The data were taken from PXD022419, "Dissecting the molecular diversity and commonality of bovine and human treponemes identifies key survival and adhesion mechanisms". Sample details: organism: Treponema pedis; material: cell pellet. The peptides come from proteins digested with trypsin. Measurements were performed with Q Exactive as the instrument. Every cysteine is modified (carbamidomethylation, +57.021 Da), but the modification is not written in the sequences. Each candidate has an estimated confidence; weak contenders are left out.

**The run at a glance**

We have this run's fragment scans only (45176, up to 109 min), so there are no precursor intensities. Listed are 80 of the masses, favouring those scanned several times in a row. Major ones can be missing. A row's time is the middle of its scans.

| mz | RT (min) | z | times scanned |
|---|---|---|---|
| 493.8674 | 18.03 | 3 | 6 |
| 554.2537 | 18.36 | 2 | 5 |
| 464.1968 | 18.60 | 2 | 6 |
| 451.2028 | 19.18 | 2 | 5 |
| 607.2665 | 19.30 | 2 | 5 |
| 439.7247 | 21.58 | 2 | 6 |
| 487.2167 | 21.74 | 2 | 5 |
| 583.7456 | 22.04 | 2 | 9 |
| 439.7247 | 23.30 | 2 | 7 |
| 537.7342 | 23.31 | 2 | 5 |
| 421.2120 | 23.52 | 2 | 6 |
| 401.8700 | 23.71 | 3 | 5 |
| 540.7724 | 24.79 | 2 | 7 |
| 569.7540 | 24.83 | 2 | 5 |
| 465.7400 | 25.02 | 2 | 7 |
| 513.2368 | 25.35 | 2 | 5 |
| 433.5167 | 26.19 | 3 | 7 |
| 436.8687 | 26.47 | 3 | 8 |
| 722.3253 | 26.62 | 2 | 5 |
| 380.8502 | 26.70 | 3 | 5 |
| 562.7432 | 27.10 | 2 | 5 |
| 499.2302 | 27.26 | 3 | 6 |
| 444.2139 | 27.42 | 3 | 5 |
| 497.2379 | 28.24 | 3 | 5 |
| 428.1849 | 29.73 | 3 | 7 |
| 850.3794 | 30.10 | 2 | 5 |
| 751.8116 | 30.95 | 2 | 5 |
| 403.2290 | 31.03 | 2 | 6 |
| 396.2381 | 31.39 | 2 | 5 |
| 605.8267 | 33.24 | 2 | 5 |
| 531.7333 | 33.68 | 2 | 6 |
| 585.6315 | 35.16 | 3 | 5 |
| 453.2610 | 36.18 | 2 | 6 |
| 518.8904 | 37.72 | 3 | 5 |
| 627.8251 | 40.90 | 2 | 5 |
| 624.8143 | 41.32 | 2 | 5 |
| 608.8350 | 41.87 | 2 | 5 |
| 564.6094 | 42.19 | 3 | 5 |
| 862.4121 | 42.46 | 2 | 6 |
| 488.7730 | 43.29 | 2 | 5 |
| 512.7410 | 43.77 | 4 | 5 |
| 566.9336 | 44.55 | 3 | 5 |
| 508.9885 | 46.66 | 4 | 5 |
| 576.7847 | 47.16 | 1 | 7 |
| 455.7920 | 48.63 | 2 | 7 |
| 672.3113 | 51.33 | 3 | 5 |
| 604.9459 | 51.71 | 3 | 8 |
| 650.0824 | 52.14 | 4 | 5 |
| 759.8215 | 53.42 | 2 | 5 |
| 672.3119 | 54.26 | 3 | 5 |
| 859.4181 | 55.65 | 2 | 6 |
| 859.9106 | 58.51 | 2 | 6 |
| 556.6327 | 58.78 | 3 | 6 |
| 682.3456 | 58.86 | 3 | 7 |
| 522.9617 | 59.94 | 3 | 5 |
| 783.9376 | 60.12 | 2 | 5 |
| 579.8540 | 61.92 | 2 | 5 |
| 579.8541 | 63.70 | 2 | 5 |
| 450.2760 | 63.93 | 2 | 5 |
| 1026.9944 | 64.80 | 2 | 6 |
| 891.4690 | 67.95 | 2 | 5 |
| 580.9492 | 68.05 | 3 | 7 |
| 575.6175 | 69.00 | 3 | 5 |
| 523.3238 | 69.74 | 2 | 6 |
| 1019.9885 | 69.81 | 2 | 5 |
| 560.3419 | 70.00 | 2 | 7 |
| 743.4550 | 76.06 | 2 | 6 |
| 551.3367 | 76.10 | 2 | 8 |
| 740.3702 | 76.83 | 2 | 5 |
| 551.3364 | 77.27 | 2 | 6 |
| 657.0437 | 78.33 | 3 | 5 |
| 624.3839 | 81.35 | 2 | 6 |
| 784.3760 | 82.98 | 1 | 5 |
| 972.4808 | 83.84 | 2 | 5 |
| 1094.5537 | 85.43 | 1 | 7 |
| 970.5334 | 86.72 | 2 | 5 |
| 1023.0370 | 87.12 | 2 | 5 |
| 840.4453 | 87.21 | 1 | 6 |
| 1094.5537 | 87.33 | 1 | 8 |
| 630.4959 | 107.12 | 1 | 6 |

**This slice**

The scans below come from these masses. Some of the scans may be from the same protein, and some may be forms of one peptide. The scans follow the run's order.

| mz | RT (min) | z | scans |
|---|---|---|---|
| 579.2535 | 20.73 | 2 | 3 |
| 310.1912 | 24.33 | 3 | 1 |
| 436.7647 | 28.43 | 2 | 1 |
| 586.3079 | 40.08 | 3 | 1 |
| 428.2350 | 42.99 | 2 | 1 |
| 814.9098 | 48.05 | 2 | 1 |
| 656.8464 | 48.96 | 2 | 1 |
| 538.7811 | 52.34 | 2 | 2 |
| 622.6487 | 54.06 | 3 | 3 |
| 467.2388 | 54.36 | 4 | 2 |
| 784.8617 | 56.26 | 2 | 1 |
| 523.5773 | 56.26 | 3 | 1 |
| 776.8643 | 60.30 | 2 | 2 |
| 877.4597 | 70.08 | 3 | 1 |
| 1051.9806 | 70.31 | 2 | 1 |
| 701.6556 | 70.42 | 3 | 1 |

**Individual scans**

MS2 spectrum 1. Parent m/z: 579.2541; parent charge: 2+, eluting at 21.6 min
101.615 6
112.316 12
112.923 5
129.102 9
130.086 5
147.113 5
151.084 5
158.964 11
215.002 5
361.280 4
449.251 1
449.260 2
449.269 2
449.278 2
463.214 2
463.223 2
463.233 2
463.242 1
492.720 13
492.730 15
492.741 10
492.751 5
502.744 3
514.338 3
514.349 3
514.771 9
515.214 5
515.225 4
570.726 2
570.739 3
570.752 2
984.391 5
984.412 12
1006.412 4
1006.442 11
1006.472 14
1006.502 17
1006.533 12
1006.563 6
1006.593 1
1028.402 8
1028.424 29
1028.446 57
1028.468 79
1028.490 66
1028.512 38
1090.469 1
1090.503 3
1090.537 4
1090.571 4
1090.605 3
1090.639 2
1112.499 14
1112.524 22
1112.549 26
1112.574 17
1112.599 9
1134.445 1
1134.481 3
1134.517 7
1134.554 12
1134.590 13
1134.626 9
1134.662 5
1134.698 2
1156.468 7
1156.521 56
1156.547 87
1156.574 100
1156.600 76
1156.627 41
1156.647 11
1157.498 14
Identified fragments: none
Call: no peptide assigned

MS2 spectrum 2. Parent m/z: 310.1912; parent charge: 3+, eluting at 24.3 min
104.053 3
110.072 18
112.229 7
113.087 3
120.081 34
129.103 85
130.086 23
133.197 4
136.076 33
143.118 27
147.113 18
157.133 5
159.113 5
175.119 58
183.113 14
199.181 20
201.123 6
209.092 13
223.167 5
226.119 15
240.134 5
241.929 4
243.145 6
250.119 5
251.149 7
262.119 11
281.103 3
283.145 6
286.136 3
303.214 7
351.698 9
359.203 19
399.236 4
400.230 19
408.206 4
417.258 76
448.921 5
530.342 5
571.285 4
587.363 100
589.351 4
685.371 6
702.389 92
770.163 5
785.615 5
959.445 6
Identified fragments:
175.119  y1
199.181  a2
243.145  int. NK
303.214  y2
351.698  y6^2
399.236  y7-H2O^2
400.230  y3-NH3
417.258  y3
530.342  y4
587.363  y5
685.371  y6-NH3
702.389  y6
Call: IIDGINKR
Certainty: 99%
Source protein: Long-chain-fatty-acid--CoA ligase (TPE_2471, S5ZWY0, Treponema pedis)

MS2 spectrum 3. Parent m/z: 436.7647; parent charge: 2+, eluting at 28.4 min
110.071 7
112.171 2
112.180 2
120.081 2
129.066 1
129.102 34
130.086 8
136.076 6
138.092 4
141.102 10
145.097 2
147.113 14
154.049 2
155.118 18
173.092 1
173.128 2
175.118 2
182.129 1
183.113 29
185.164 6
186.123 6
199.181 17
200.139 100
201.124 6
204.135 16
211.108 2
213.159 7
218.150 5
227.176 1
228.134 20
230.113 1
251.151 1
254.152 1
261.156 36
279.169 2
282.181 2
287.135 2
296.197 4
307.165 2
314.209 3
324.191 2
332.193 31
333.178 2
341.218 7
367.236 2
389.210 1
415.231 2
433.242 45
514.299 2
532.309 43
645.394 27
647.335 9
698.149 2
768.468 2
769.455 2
Identified fragments:
129.066  int. AG
129.102  y1-H2O
130.086  y1-NH3
145.097  int. TA-CO
147.113  y1
173.092  int. TA
173.128  int. VT-CO
183.113  int. VT-H2O
185.164  int. IV-CO
186.123  y2-H2O
199.181  int. LI-CO
200.139  a2
201.124  int. VT
204.135  y2
211.108  b2-NH3
213.159  int. IV
227.176  int. LI
228.134  b2
230.113  int. TAG
261.156  y3
287.135  int. TAGG
296.197  int. IVT-H2O
314.209  int. IVT
324.191  b3-NH3
332.193  y4
341.218  b3
415.231  y5-H2O
433.242  y5
514.299  y6-H2O
532.309  y6
645.394  y7
Call: NLIVTAGGK
Certainty: 99%
Source protein: Long-chain-fatty-acid--CoA ligase (TPE_2471, S5ZWY0, Treponema pedis)

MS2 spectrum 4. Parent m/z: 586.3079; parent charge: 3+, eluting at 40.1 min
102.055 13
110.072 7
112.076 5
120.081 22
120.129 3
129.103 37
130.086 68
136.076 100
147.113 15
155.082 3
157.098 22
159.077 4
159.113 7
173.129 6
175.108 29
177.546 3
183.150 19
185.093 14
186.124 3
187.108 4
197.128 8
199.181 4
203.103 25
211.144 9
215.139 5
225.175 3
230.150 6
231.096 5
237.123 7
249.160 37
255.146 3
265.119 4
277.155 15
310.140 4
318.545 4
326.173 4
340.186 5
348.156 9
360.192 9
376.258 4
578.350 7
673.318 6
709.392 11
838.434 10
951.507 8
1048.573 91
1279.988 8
Identified fragments:
102.055  imm(E)
129.103  y1-H2O
130.086  y1-NH3
136.076  imm(Y)
147.113  y1
175.108  a2
183.150  int. PL-CO
185.093  b2-H2O
197.128  int. LT-H2O
203.103  b2
211.144  int. PL
215.139  int. LT
230.150  y4-H2O^2
231.096  int. TE
237.123  int. TY-CO
249.160  int. YL-CO
265.119  int. TY
277.155  int. YL
340.186  int. EPL
348.156  b3-H2O
376.258  y3
578.350  y5
709.392  y6
838.434  y7
1048.573  y9
Call: TTYLTEPLEMTTTKK
Certainty: 99%
Source protein: Long-chain-fatty-acid--CoA ligase (TPE_2471, S5ZWY0, Treponema pedis)

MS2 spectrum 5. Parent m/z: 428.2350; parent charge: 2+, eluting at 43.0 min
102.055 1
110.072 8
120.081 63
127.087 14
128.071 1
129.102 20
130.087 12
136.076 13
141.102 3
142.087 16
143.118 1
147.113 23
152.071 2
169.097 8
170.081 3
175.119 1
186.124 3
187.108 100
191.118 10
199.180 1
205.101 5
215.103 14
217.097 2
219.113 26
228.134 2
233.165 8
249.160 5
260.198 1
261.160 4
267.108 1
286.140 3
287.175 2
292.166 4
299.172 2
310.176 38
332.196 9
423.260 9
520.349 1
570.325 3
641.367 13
Identified fragments:
120.081  imm(F)
129.102  y1-H2O
130.087  y1-NH3
136.076  imm(Y)
147.113  y1
187.108  a2
191.118  int. AF-CO
215.103  b2
219.113  int. AF
233.165  int. FI-CO
261.160  int. FI
286.140  b3
292.166  y2-H2O
310.176  y2
332.196  int. AFI
423.260  y3
570.325  y4
641.367  y5
Call: DVAFIYK
Certainty: 99%
Source protein: 2',3'-cyclic-nucleotide 2'-phosphodiesterase/3'-nucleotidase (HMPREF9195_00555, A0AA87TFS9, Treponema medium)

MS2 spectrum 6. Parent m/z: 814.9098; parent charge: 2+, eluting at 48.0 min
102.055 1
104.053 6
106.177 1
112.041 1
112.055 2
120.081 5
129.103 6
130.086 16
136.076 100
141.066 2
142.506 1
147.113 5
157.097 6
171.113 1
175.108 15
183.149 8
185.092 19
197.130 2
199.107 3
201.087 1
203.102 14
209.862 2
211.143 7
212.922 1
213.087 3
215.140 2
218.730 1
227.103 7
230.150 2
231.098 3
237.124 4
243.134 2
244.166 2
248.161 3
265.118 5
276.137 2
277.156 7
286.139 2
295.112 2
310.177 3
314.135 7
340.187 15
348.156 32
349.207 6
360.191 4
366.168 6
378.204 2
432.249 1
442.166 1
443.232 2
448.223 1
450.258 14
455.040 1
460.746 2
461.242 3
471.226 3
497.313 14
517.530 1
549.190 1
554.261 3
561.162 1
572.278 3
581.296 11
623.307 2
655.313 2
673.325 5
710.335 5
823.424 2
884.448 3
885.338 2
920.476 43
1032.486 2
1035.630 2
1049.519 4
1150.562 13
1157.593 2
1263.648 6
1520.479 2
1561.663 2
Against scan 4, this peptide measures about 128.10 Da lighter. The peaks in common include scan 4's b2 and y1. Moved by the same mass: that scan's y3 to 248.161 (y2 here), y5 to 450.258 (y4 here), y6 to 581.296 (y5 here), y7 to 710.335 (y6 here), y9 to 920.476 (y8 here).
Identified fragments:
102.055  imm(E)
104.053  imm(M)
129.103  y1-H2O
130.086  y1-NH3
136.076  imm(Y)
147.113  y1
175.108  a2
183.149  int. PL-CO
185.092  b2-H2O
197.130  int. LT-H2O
199.107  int. EP-CO
203.102  b2
211.143  int. PL
213.087  int. TE-H2O
215.140  int. LT
227.103  int. EP
230.150  y2-H2O
231.098  int. TE
237.124  int. TY-CO
243.134  int. LE
248.161  y2
265.118  int. TY
277.156  int. YL
340.187  int. EPL
348.156  b3-H2O
349.207  y3
360.191  int. TYL-H2O
366.168  b3
378.204  int. TYL
432.249  y4-H2O
450.258  y4
460.746  y8^2
461.242  b4-H2O
471.226  int. PLEM
572.278  int. PLEMT
581.296  y5
673.325  int. PLEMTT
710.335  y6
823.424  y7
920.476  y8
1032.486  y9-NH3
1049.519  y9
1150.562  y10
1263.648  y11
Call: TTYLTEPLEMTTTK
Certainty: 99%
Source protein: Long-chain-fatty-acid--CoA ligase (TPE_2471, S5ZWY0, Treponema pedis)

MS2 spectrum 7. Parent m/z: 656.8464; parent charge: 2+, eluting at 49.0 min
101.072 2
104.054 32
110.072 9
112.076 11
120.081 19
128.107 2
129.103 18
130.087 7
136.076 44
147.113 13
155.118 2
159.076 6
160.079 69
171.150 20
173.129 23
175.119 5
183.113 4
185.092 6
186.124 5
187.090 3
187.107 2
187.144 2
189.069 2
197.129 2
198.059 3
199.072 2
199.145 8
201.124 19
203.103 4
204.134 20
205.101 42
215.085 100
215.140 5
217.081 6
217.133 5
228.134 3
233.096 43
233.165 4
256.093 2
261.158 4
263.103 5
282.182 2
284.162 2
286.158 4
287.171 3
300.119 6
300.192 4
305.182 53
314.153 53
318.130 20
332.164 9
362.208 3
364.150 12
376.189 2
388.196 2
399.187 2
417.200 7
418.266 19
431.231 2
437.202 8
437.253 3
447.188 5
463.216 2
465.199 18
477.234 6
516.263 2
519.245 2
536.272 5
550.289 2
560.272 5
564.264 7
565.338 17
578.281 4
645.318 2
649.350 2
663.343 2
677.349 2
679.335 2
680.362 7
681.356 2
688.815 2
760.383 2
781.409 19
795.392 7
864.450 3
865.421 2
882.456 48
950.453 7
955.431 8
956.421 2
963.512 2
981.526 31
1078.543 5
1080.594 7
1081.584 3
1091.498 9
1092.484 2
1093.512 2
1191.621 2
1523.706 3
Identified fragments:
104.054  imm(M)
129.103  y1-H2O
130.087  y1-NH3
136.076  imm(Y)
147.113  y1
186.124  y2-H2O
187.107  y2-NH3
187.144  a2
197.129  b2-H2O
204.134  y2
215.140  b2
287.171  y3-H2O
305.182  y3
431.231  b4-H2O
536.272  a5
564.264  b5
677.349  b6
864.450  y8
963.512  y9-CH4SO
Call: LTAYDIALM[+15.9949]TGK
Certainty: 55%
Other contenders: LTAYDIAM[+15.9949]LTGK (20%)
These differ by one swap of neighbours.
Source protein: Lrp/AsnC family transcriptional regulator (FUT82_14695, A0AAE6IW75, Treponema phagedenis), if the peptide is right
Likely interfering peptide: DAYPFGGGLHCATADVYR (3+, m/z 657.30): y1 175.119, y3 437.253, b4 447.188, y8 955.431, y9 1092.484, y14 1523.706

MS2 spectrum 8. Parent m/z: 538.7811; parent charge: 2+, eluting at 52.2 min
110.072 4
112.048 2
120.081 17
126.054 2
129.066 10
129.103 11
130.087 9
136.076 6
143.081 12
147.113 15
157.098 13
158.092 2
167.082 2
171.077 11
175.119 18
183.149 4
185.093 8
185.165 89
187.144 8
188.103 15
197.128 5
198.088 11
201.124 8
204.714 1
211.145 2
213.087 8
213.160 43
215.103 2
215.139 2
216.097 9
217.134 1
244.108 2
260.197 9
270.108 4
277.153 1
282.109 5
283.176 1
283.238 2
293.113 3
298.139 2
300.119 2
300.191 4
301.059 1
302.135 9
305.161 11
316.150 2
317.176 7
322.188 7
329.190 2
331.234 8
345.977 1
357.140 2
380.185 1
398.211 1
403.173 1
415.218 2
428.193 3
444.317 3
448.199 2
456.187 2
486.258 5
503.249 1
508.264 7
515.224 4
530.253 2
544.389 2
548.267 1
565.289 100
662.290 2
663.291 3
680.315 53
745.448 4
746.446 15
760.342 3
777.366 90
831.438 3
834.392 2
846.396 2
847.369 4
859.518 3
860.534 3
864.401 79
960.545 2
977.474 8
Identified fragments:
120.081  imm(F)
157.098  int. SP-CO
158.092  y1-NH3
167.082  int. SP-H2O
175.119  y1
185.093  int. SP
185.165  a2
201.124  int. LS
213.087  int. PD
213.160  b2
244.108  int. GW
270.108  int. PDG
282.109  int. SPD-H2O
300.119  int. SPD
300.191  b3
305.161  y2-NH3
322.188  y2
357.140  int. SPDG
380.185  y6-H2O^2
456.187  int. PDGW
508.264  y3
548.267  y4-NH3
565.289  y4
663.291  y5-NH3
680.315  y5
760.342  y6-NH3
777.366  y6
846.396  y7-H2O
847.369  y7-NH3
864.401  y7
977.474  y8
Call: VLSPDGWFR
Certainty: 99%
Source protein: Long-chain-fatty-acid--CoA ligase (TPE_2471, S5ZWY0, Treponema pedis)

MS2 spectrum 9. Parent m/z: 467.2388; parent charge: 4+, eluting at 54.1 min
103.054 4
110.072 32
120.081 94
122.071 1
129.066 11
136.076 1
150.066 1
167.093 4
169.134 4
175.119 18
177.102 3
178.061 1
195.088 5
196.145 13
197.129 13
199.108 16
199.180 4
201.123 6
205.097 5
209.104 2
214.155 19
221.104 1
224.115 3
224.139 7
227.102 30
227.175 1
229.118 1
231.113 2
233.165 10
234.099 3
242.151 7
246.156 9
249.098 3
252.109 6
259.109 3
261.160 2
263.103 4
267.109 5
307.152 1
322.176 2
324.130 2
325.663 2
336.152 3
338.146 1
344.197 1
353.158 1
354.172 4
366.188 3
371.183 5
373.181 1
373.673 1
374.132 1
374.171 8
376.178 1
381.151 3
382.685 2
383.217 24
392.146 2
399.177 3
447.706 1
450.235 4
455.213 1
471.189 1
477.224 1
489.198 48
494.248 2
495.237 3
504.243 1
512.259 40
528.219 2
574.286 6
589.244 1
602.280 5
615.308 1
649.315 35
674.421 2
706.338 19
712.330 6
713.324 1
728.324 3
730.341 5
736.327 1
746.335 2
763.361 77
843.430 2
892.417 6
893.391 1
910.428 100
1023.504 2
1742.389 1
Identified fragments:
110.072  imm(H)
120.081  imm(F)
167.093  int. GH-CO
175.119  y1
177.102  int. FG-CO
195.088  int. GH
199.108  int. PE-CO
199.180  int. LI-CO
201.123  int. DL-CO
205.097  int. FG
209.104  int. HA
214.155  a2
224.139  b2-H2O
227.102  int. PE
227.175  int. LI
229.118  int. DL
233.165  int. IF-CO
242.151  b2
246.156  y2
249.098  int. HE-H2O
252.109  int. GGH
261.160  int. IF
263.103  int. FD
267.109  int. HE
322.176  b3-NH3
324.130  int. GHE
338.146  int. EHA
366.188  y3-NH3
373.181  y7-H2O^2
373.673  y7-NH3^2
374.132  int. EFD-H2O
374.171  int. PEF
381.151  int. GGHE
383.217  y3
392.146  int. EFD
399.177  int. FGGH
450.235  b4-H2O
489.198  int. PEFD
494.248  y4-H2O
495.237  y4-NH3
512.259  y4
602.280  int. PEFDL
615.308  b5
649.315  y5
706.338  y6
712.330  b6-H2O
713.324  b6-NH3
730.341  b6
746.335  y7-NH3
763.361  y7
843.430  b7
892.417  y8-H2O
893.391  y8-NH3
910.428  y8
1023.504  y9
Call: QIPEFDLIFGGHEHAR
Certainty: 99%
Source protein: 2',3'-cyclic-nucleotide 2'-phosphodiesterase/3'-nucleotidase (HMPREF9195_00555, A0AA87TFS9, Treponema medium)

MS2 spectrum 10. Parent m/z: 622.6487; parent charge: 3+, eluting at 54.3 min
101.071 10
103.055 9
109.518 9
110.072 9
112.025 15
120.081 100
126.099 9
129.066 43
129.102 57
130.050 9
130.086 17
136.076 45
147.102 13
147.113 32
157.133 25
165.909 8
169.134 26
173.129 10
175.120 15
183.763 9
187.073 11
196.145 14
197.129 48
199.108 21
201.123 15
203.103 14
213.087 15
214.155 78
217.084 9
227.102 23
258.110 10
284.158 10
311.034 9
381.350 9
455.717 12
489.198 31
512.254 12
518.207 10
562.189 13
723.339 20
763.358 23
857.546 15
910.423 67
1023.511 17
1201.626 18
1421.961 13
Same neutral mass as scan 9, in a different charge state and at about the same time. Shared peaks include that scan's y1, y4, y7, y8 and y9.
Identified fragments:
101.071  a1
110.072  imm(H)
120.081  imm(F)
175.120  y1
214.155  a2
455.717  y8^2
489.198  int. PEFD
512.254  y4
763.358  y7
910.423  y8
1023.511  y9
Call: QIPEFDLIFGGHEHAR
Certainty: 90%
Source protein: 2',3'-cyclic-nucleotide 2'-phosphodiesterase/3'-nucleotidase (HMPREF9195_00555, A0AA87TFS9, Treponema medium)

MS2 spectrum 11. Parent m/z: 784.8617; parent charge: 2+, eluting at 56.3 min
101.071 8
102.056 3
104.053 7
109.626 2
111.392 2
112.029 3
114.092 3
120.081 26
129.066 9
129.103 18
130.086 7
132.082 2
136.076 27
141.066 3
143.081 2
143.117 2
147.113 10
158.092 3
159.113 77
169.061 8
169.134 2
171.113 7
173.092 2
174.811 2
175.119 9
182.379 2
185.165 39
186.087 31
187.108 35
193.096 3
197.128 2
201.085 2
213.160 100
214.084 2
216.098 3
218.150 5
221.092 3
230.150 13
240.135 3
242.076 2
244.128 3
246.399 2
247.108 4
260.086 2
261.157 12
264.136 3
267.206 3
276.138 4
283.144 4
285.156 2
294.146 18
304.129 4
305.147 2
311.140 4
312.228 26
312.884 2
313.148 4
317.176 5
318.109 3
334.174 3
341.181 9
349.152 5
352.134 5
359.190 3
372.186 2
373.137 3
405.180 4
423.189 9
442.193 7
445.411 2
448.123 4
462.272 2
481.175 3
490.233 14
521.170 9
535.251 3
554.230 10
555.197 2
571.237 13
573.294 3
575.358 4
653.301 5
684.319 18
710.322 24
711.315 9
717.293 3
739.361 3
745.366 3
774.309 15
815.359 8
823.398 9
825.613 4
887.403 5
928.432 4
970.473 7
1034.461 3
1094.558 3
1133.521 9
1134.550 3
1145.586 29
Identified fragments:
101.071  imm(Q)
102.056  imm(E)
104.053  imm(M)
120.081  imm(F)
129.103  y1-H2O
130.086  y1-NH3
136.076  imm(Y)
147.113  y1
159.113  a2
187.108  b2
230.150  y2-CH4SO
244.128  b3
276.138  y2-H2O
285.156  int. VGQ
294.146  y2
334.174  int. IGY
349.152  int. GQY
352.134  int. GYM
359.190  y3-CH4SO
372.186  b4
405.180  y3-H2O
423.189  y3
481.175  int. GYME
490.233  y4-CH4SO
535.251  b5
554.230  y4
717.293  y5
774.309  y6
823.398  y7-CH4SO
887.403  y7
970.473  y8-CH4SO
1034.461  y8
Call: SVGQYFIGYMEM[+15.9949]K
Certainty: 99%
Source protein: Long-chain-fatty-acid--CoA ligase (TPE_2471, S5ZWY0, Treponema pedis)
Likely interfering peptide: VLVIPTNEELMIAK (2+, m/z 785.45): b2 213.160, y2 218.150, b3 312.228, y4 462.272, y5 575.358, y10 1145.586

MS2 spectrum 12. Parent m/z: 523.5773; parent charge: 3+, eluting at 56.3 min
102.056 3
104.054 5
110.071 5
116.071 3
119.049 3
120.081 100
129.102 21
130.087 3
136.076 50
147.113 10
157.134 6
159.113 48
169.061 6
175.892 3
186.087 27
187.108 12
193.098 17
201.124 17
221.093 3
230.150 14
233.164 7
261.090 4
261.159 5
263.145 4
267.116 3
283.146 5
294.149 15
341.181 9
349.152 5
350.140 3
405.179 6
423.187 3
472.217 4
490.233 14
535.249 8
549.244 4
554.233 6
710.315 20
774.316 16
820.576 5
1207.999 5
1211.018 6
The same neutral mass as scan 11, at another charge and at about the same time. The peaks in common include scan 11's b2, b5, y1, y2, y3, y4 and y6.
Identified fragments:
102.056  imm(E)
104.054  imm(M)
120.081  imm(F)
129.102  y1-H2O
130.087  y1-NH3
136.076  imm(Y)
147.113  y1
159.113  a2
186.087  int. GQ
187.108  b2
193.098  int. GY-CO
221.093  int. GY
230.150  y2-CH4SO
233.164  int. FI-CO
261.090  int. ME
261.159  int. FI
294.149  y2
349.152  int. GQY
350.140  y5-H2O^2
405.179  y3-H2O
423.187  y3
490.233  y4-CH4SO
535.249  b5
554.233  y4
710.315  y6-CH4SO
774.316  y6
Call: SVGQYFIGYMEM[+15.9949]K
Certainty: 99%
Source protein: Long-chain-fatty-acid--CoA ligase (TPE_2471, S5ZWY0, Treponema pedis)

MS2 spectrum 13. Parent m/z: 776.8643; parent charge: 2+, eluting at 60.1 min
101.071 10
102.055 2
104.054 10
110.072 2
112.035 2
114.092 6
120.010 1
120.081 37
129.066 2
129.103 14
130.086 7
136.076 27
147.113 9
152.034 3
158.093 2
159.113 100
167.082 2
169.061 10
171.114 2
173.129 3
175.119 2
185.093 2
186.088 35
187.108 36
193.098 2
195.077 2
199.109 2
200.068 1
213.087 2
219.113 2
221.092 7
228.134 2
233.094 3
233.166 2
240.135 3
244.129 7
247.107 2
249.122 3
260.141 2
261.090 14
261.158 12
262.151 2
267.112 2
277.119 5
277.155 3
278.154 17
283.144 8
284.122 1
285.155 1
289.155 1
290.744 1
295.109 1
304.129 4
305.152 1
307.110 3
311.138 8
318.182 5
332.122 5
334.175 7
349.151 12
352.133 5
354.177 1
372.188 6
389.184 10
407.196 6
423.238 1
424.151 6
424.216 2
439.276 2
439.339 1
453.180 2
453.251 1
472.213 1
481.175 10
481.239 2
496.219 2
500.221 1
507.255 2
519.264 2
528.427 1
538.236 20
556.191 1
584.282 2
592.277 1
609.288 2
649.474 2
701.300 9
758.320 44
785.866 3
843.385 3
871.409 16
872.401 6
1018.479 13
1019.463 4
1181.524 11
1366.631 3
Relative to scan 11, the neutral mass is about 15.99 Da lighter. Shared peaks include that scan's b2, b3, b4 and y1. Moved by the same mass: scan 11's y2 to 278.154, y3 to 407.196, y4 to 538.236, y5 to 701.300, y6 to 758.320.
Identified fragments:
101.071  imm(Q)
102.055  imm(E)
104.054  imm(M)
120.081  imm(F)
129.103  y1-H2O
130.086  y1-NH3
136.076  imm(Y)
147.113  y1
158.093  int. GQ-CO
159.113  a2
171.114  int. IG
186.088  int. GQ
187.108  b2
193.098  int. GY-CO
221.092  int. GY
233.094  int. ME-CO
233.166  int. FI-CO
244.129  b3
260.141  y2-H2O
261.090  int. ME
261.158  int. FI
278.154  y2
283.144  int. YF-CO
285.155  int. VGQ
295.109  int. YM
311.138  int. YF
318.182  int. FIG
334.175  int. IGY
349.151  int. GQY
352.133  int. GYM
354.177  b4-H2O
372.188  b4
389.184  y3-H2O
407.196  y3
481.175  int. GYME
496.219  int. GQYF
538.236  y4
701.300  y5
758.320  y6
871.409  y7
1018.479  y8
1366.631  y11
Call: SVGQYFIGYMEMK
Certainty: 99%
Source protein: Long-chain-fatty-acid--CoA ligase (TPE_2471, S5ZWY0, Treponema pedis)

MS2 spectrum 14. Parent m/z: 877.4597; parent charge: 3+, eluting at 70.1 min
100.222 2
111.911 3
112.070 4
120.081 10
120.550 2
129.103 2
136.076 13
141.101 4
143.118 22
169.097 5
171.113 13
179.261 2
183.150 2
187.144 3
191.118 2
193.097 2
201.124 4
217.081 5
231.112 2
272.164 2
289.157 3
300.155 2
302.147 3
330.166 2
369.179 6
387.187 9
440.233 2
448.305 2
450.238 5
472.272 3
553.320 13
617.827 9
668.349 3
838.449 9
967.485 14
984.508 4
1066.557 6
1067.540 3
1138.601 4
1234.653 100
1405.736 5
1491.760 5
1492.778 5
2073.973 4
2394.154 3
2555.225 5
Identified fragments:
120.081  imm(F)
136.076  imm(Y)
1067.540  y9
1138.601  y10
1405.736  b12
1492.778  b13
Call: PVRFGWYDTLGLSAAVFLVWM[+15.9949]SV
Certainty: 20%
Other contenders: LNDSKTLTYTPELDVTLTNATYR at M+1 (5%)
Another sequence also explains some of the peaks.

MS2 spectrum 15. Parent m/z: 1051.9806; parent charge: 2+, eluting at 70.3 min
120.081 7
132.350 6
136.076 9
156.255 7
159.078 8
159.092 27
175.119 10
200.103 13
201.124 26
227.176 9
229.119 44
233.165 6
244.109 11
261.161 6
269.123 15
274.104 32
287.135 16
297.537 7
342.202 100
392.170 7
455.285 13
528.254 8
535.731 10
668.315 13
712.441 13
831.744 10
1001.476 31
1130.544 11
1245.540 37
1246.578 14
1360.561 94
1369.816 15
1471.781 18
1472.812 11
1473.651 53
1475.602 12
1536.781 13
Identified fragments:
136.076  imm(Y)
159.078  b2
159.092  imm(W)
175.119  y1
201.124  int. DL-CO
229.119  int. DL
244.109  int. GW
274.104  b3
392.170  y3
668.315  y5
1001.476  y8
1130.544  y9
1245.540  y10
1360.561  y11
1473.651  y12
Call: TGDLGWLDDEGYLYLCGR
Certainty: 99%
Source protein: Long-chain-fatty-acid--CoA ligase (TPE_2471, S5ZWY0, Treponema pedis)

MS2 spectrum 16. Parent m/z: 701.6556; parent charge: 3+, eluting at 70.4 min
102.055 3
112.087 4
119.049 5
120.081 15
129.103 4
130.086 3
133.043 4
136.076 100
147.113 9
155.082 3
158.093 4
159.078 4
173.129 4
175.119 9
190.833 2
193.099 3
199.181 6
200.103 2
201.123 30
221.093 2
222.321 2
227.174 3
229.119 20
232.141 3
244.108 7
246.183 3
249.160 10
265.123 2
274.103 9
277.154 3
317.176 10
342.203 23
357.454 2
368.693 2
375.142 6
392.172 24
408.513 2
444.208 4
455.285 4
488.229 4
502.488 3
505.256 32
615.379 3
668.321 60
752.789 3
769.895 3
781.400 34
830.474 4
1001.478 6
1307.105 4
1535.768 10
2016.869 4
The same neutral mass as scan 15, at another charge and at about the same time. The peaks in common include that scan's b2, b3, y1, y3, y5 and y8.
Identified fragments:
102.055  imm(E)
112.087  imm(R-NH3)
133.043  imm(C(cam))
136.076  imm(Y)
158.093  y1-NH3
159.078  b2
175.119  y1
193.099  int. GY-CO
221.093  int. GY
232.141  y2
244.108  int. GW
249.160  int. YL-CO
274.103  b3
277.154  int. YL
375.142  y3-NH3
392.172  y3
444.208  b5
488.229  y4-NH3
505.256  y4
668.321  y5
781.400  y6
1001.478  y8
Call: TGDLGWLDDEGYLYLCGR
Certainty: 99%
Source protein: Long-chain-fatty-acid--CoA ligase (TPE_2471, S5ZWY0, Treponema pedis)
Likely interfering peptide: DIIIIPGYGM[+15.9949]ALSQAQGLVK (3+, m/z 701.72): y1 147.113, b2 229.119, y2 246.183, b3 342.203, b4 455.285, y6 615.379, y8 830.474

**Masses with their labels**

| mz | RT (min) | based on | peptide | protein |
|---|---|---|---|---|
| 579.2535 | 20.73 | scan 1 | unlabelled | - |
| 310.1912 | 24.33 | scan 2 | IIDGINKR | Long-chain-fatty-acid--CoA ligase (S5ZWY0) |
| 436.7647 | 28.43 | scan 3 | NLIVTAGGK | Long-chain-fatty-acid--CoA ligase (S5ZWY0) |
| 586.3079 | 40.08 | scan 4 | TTYLTEPLEMTTTKK | Long-chain-fatty-acid--CoA ligase (S5ZWY0) |
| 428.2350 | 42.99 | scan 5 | DVAFIYK | 2',3'-cyclic-nucleotide 2'-phosphodiesterase/3'-nucleotidase (A0AA87TFS9) |
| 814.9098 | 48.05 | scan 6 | TTYLTEPLEMTTTK | Long-chain-fatty-acid--CoA ligase (S5ZWY0) |
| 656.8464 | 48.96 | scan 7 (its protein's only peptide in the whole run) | LTAYDIALM[+15.9949]TGK (uncertain) | Lrp/AsnC family transcriptional regulator (A0AAE6IW75), if the peptide is right (rests on one peptide) |
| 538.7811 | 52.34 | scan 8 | VLSPDGWFR | Long-chain-fatty-acid--CoA ligase (S5ZWY0) |
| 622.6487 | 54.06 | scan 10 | QIPEFDLIFGGHEHAR | 2',3'-cyclic-nucleotide 2'-phosphodiesterase/3'-nucleotidase (A0AA87TFS9) |
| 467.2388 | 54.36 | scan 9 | QIPEFDLIFGGHEHAR | 2',3'-cyclic-nucleotide 2'-phosphodiesterase/3'-nucleotidase (A0AA87TFS9) |
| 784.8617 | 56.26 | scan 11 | SVGQYFIGYMEM[+15.9949]K | Long-chain-fatty-acid--CoA ligase (S5ZWY0) |
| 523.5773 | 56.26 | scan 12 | SVGQYFIGYMEM[+15.9949]K | Long-chain-fatty-acid--CoA ligase (S5ZWY0) |
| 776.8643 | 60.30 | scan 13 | SVGQYFIGYMEMK | Long-chain-fatty-acid--CoA ligase (S5ZWY0) |
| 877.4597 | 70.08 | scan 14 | PVRFGWYDTLGLSAAVFLVWM[+15.9949]SV (only a guess) | - |
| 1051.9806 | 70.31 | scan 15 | TGDLGWLDDEGYLYLCGR | Long-chain-fatty-acid--CoA ligase (S5ZWY0) |
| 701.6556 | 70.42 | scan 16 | TGDLGWLDDEGYLYLCGR | Long-chain-fatty-acid--CoA ligase (S5ZWY0) |

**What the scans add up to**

- Scans 2, 3, 4, 6, 8, 11, 12, 13, 15 and 16: 7 peptides of Long-chain-fatty-acid--CoA ligase (TPE_2471, S5ZWY0, Treponema pedis). These scans cover residues 388-400, 433-459, 462-470, 538-545 and 555-569 of its 575 residues.
- Scans 5, 9 and 10: 2 peptides of 2',3'-cyclic-nucleotide 2'-phosphodiesterase/3'-nucleotidase (HMPREF9195_00555, A0AA87TFS9, Treponema medium). These scans cover residues 275-290 and 439-445 of its 636 residues.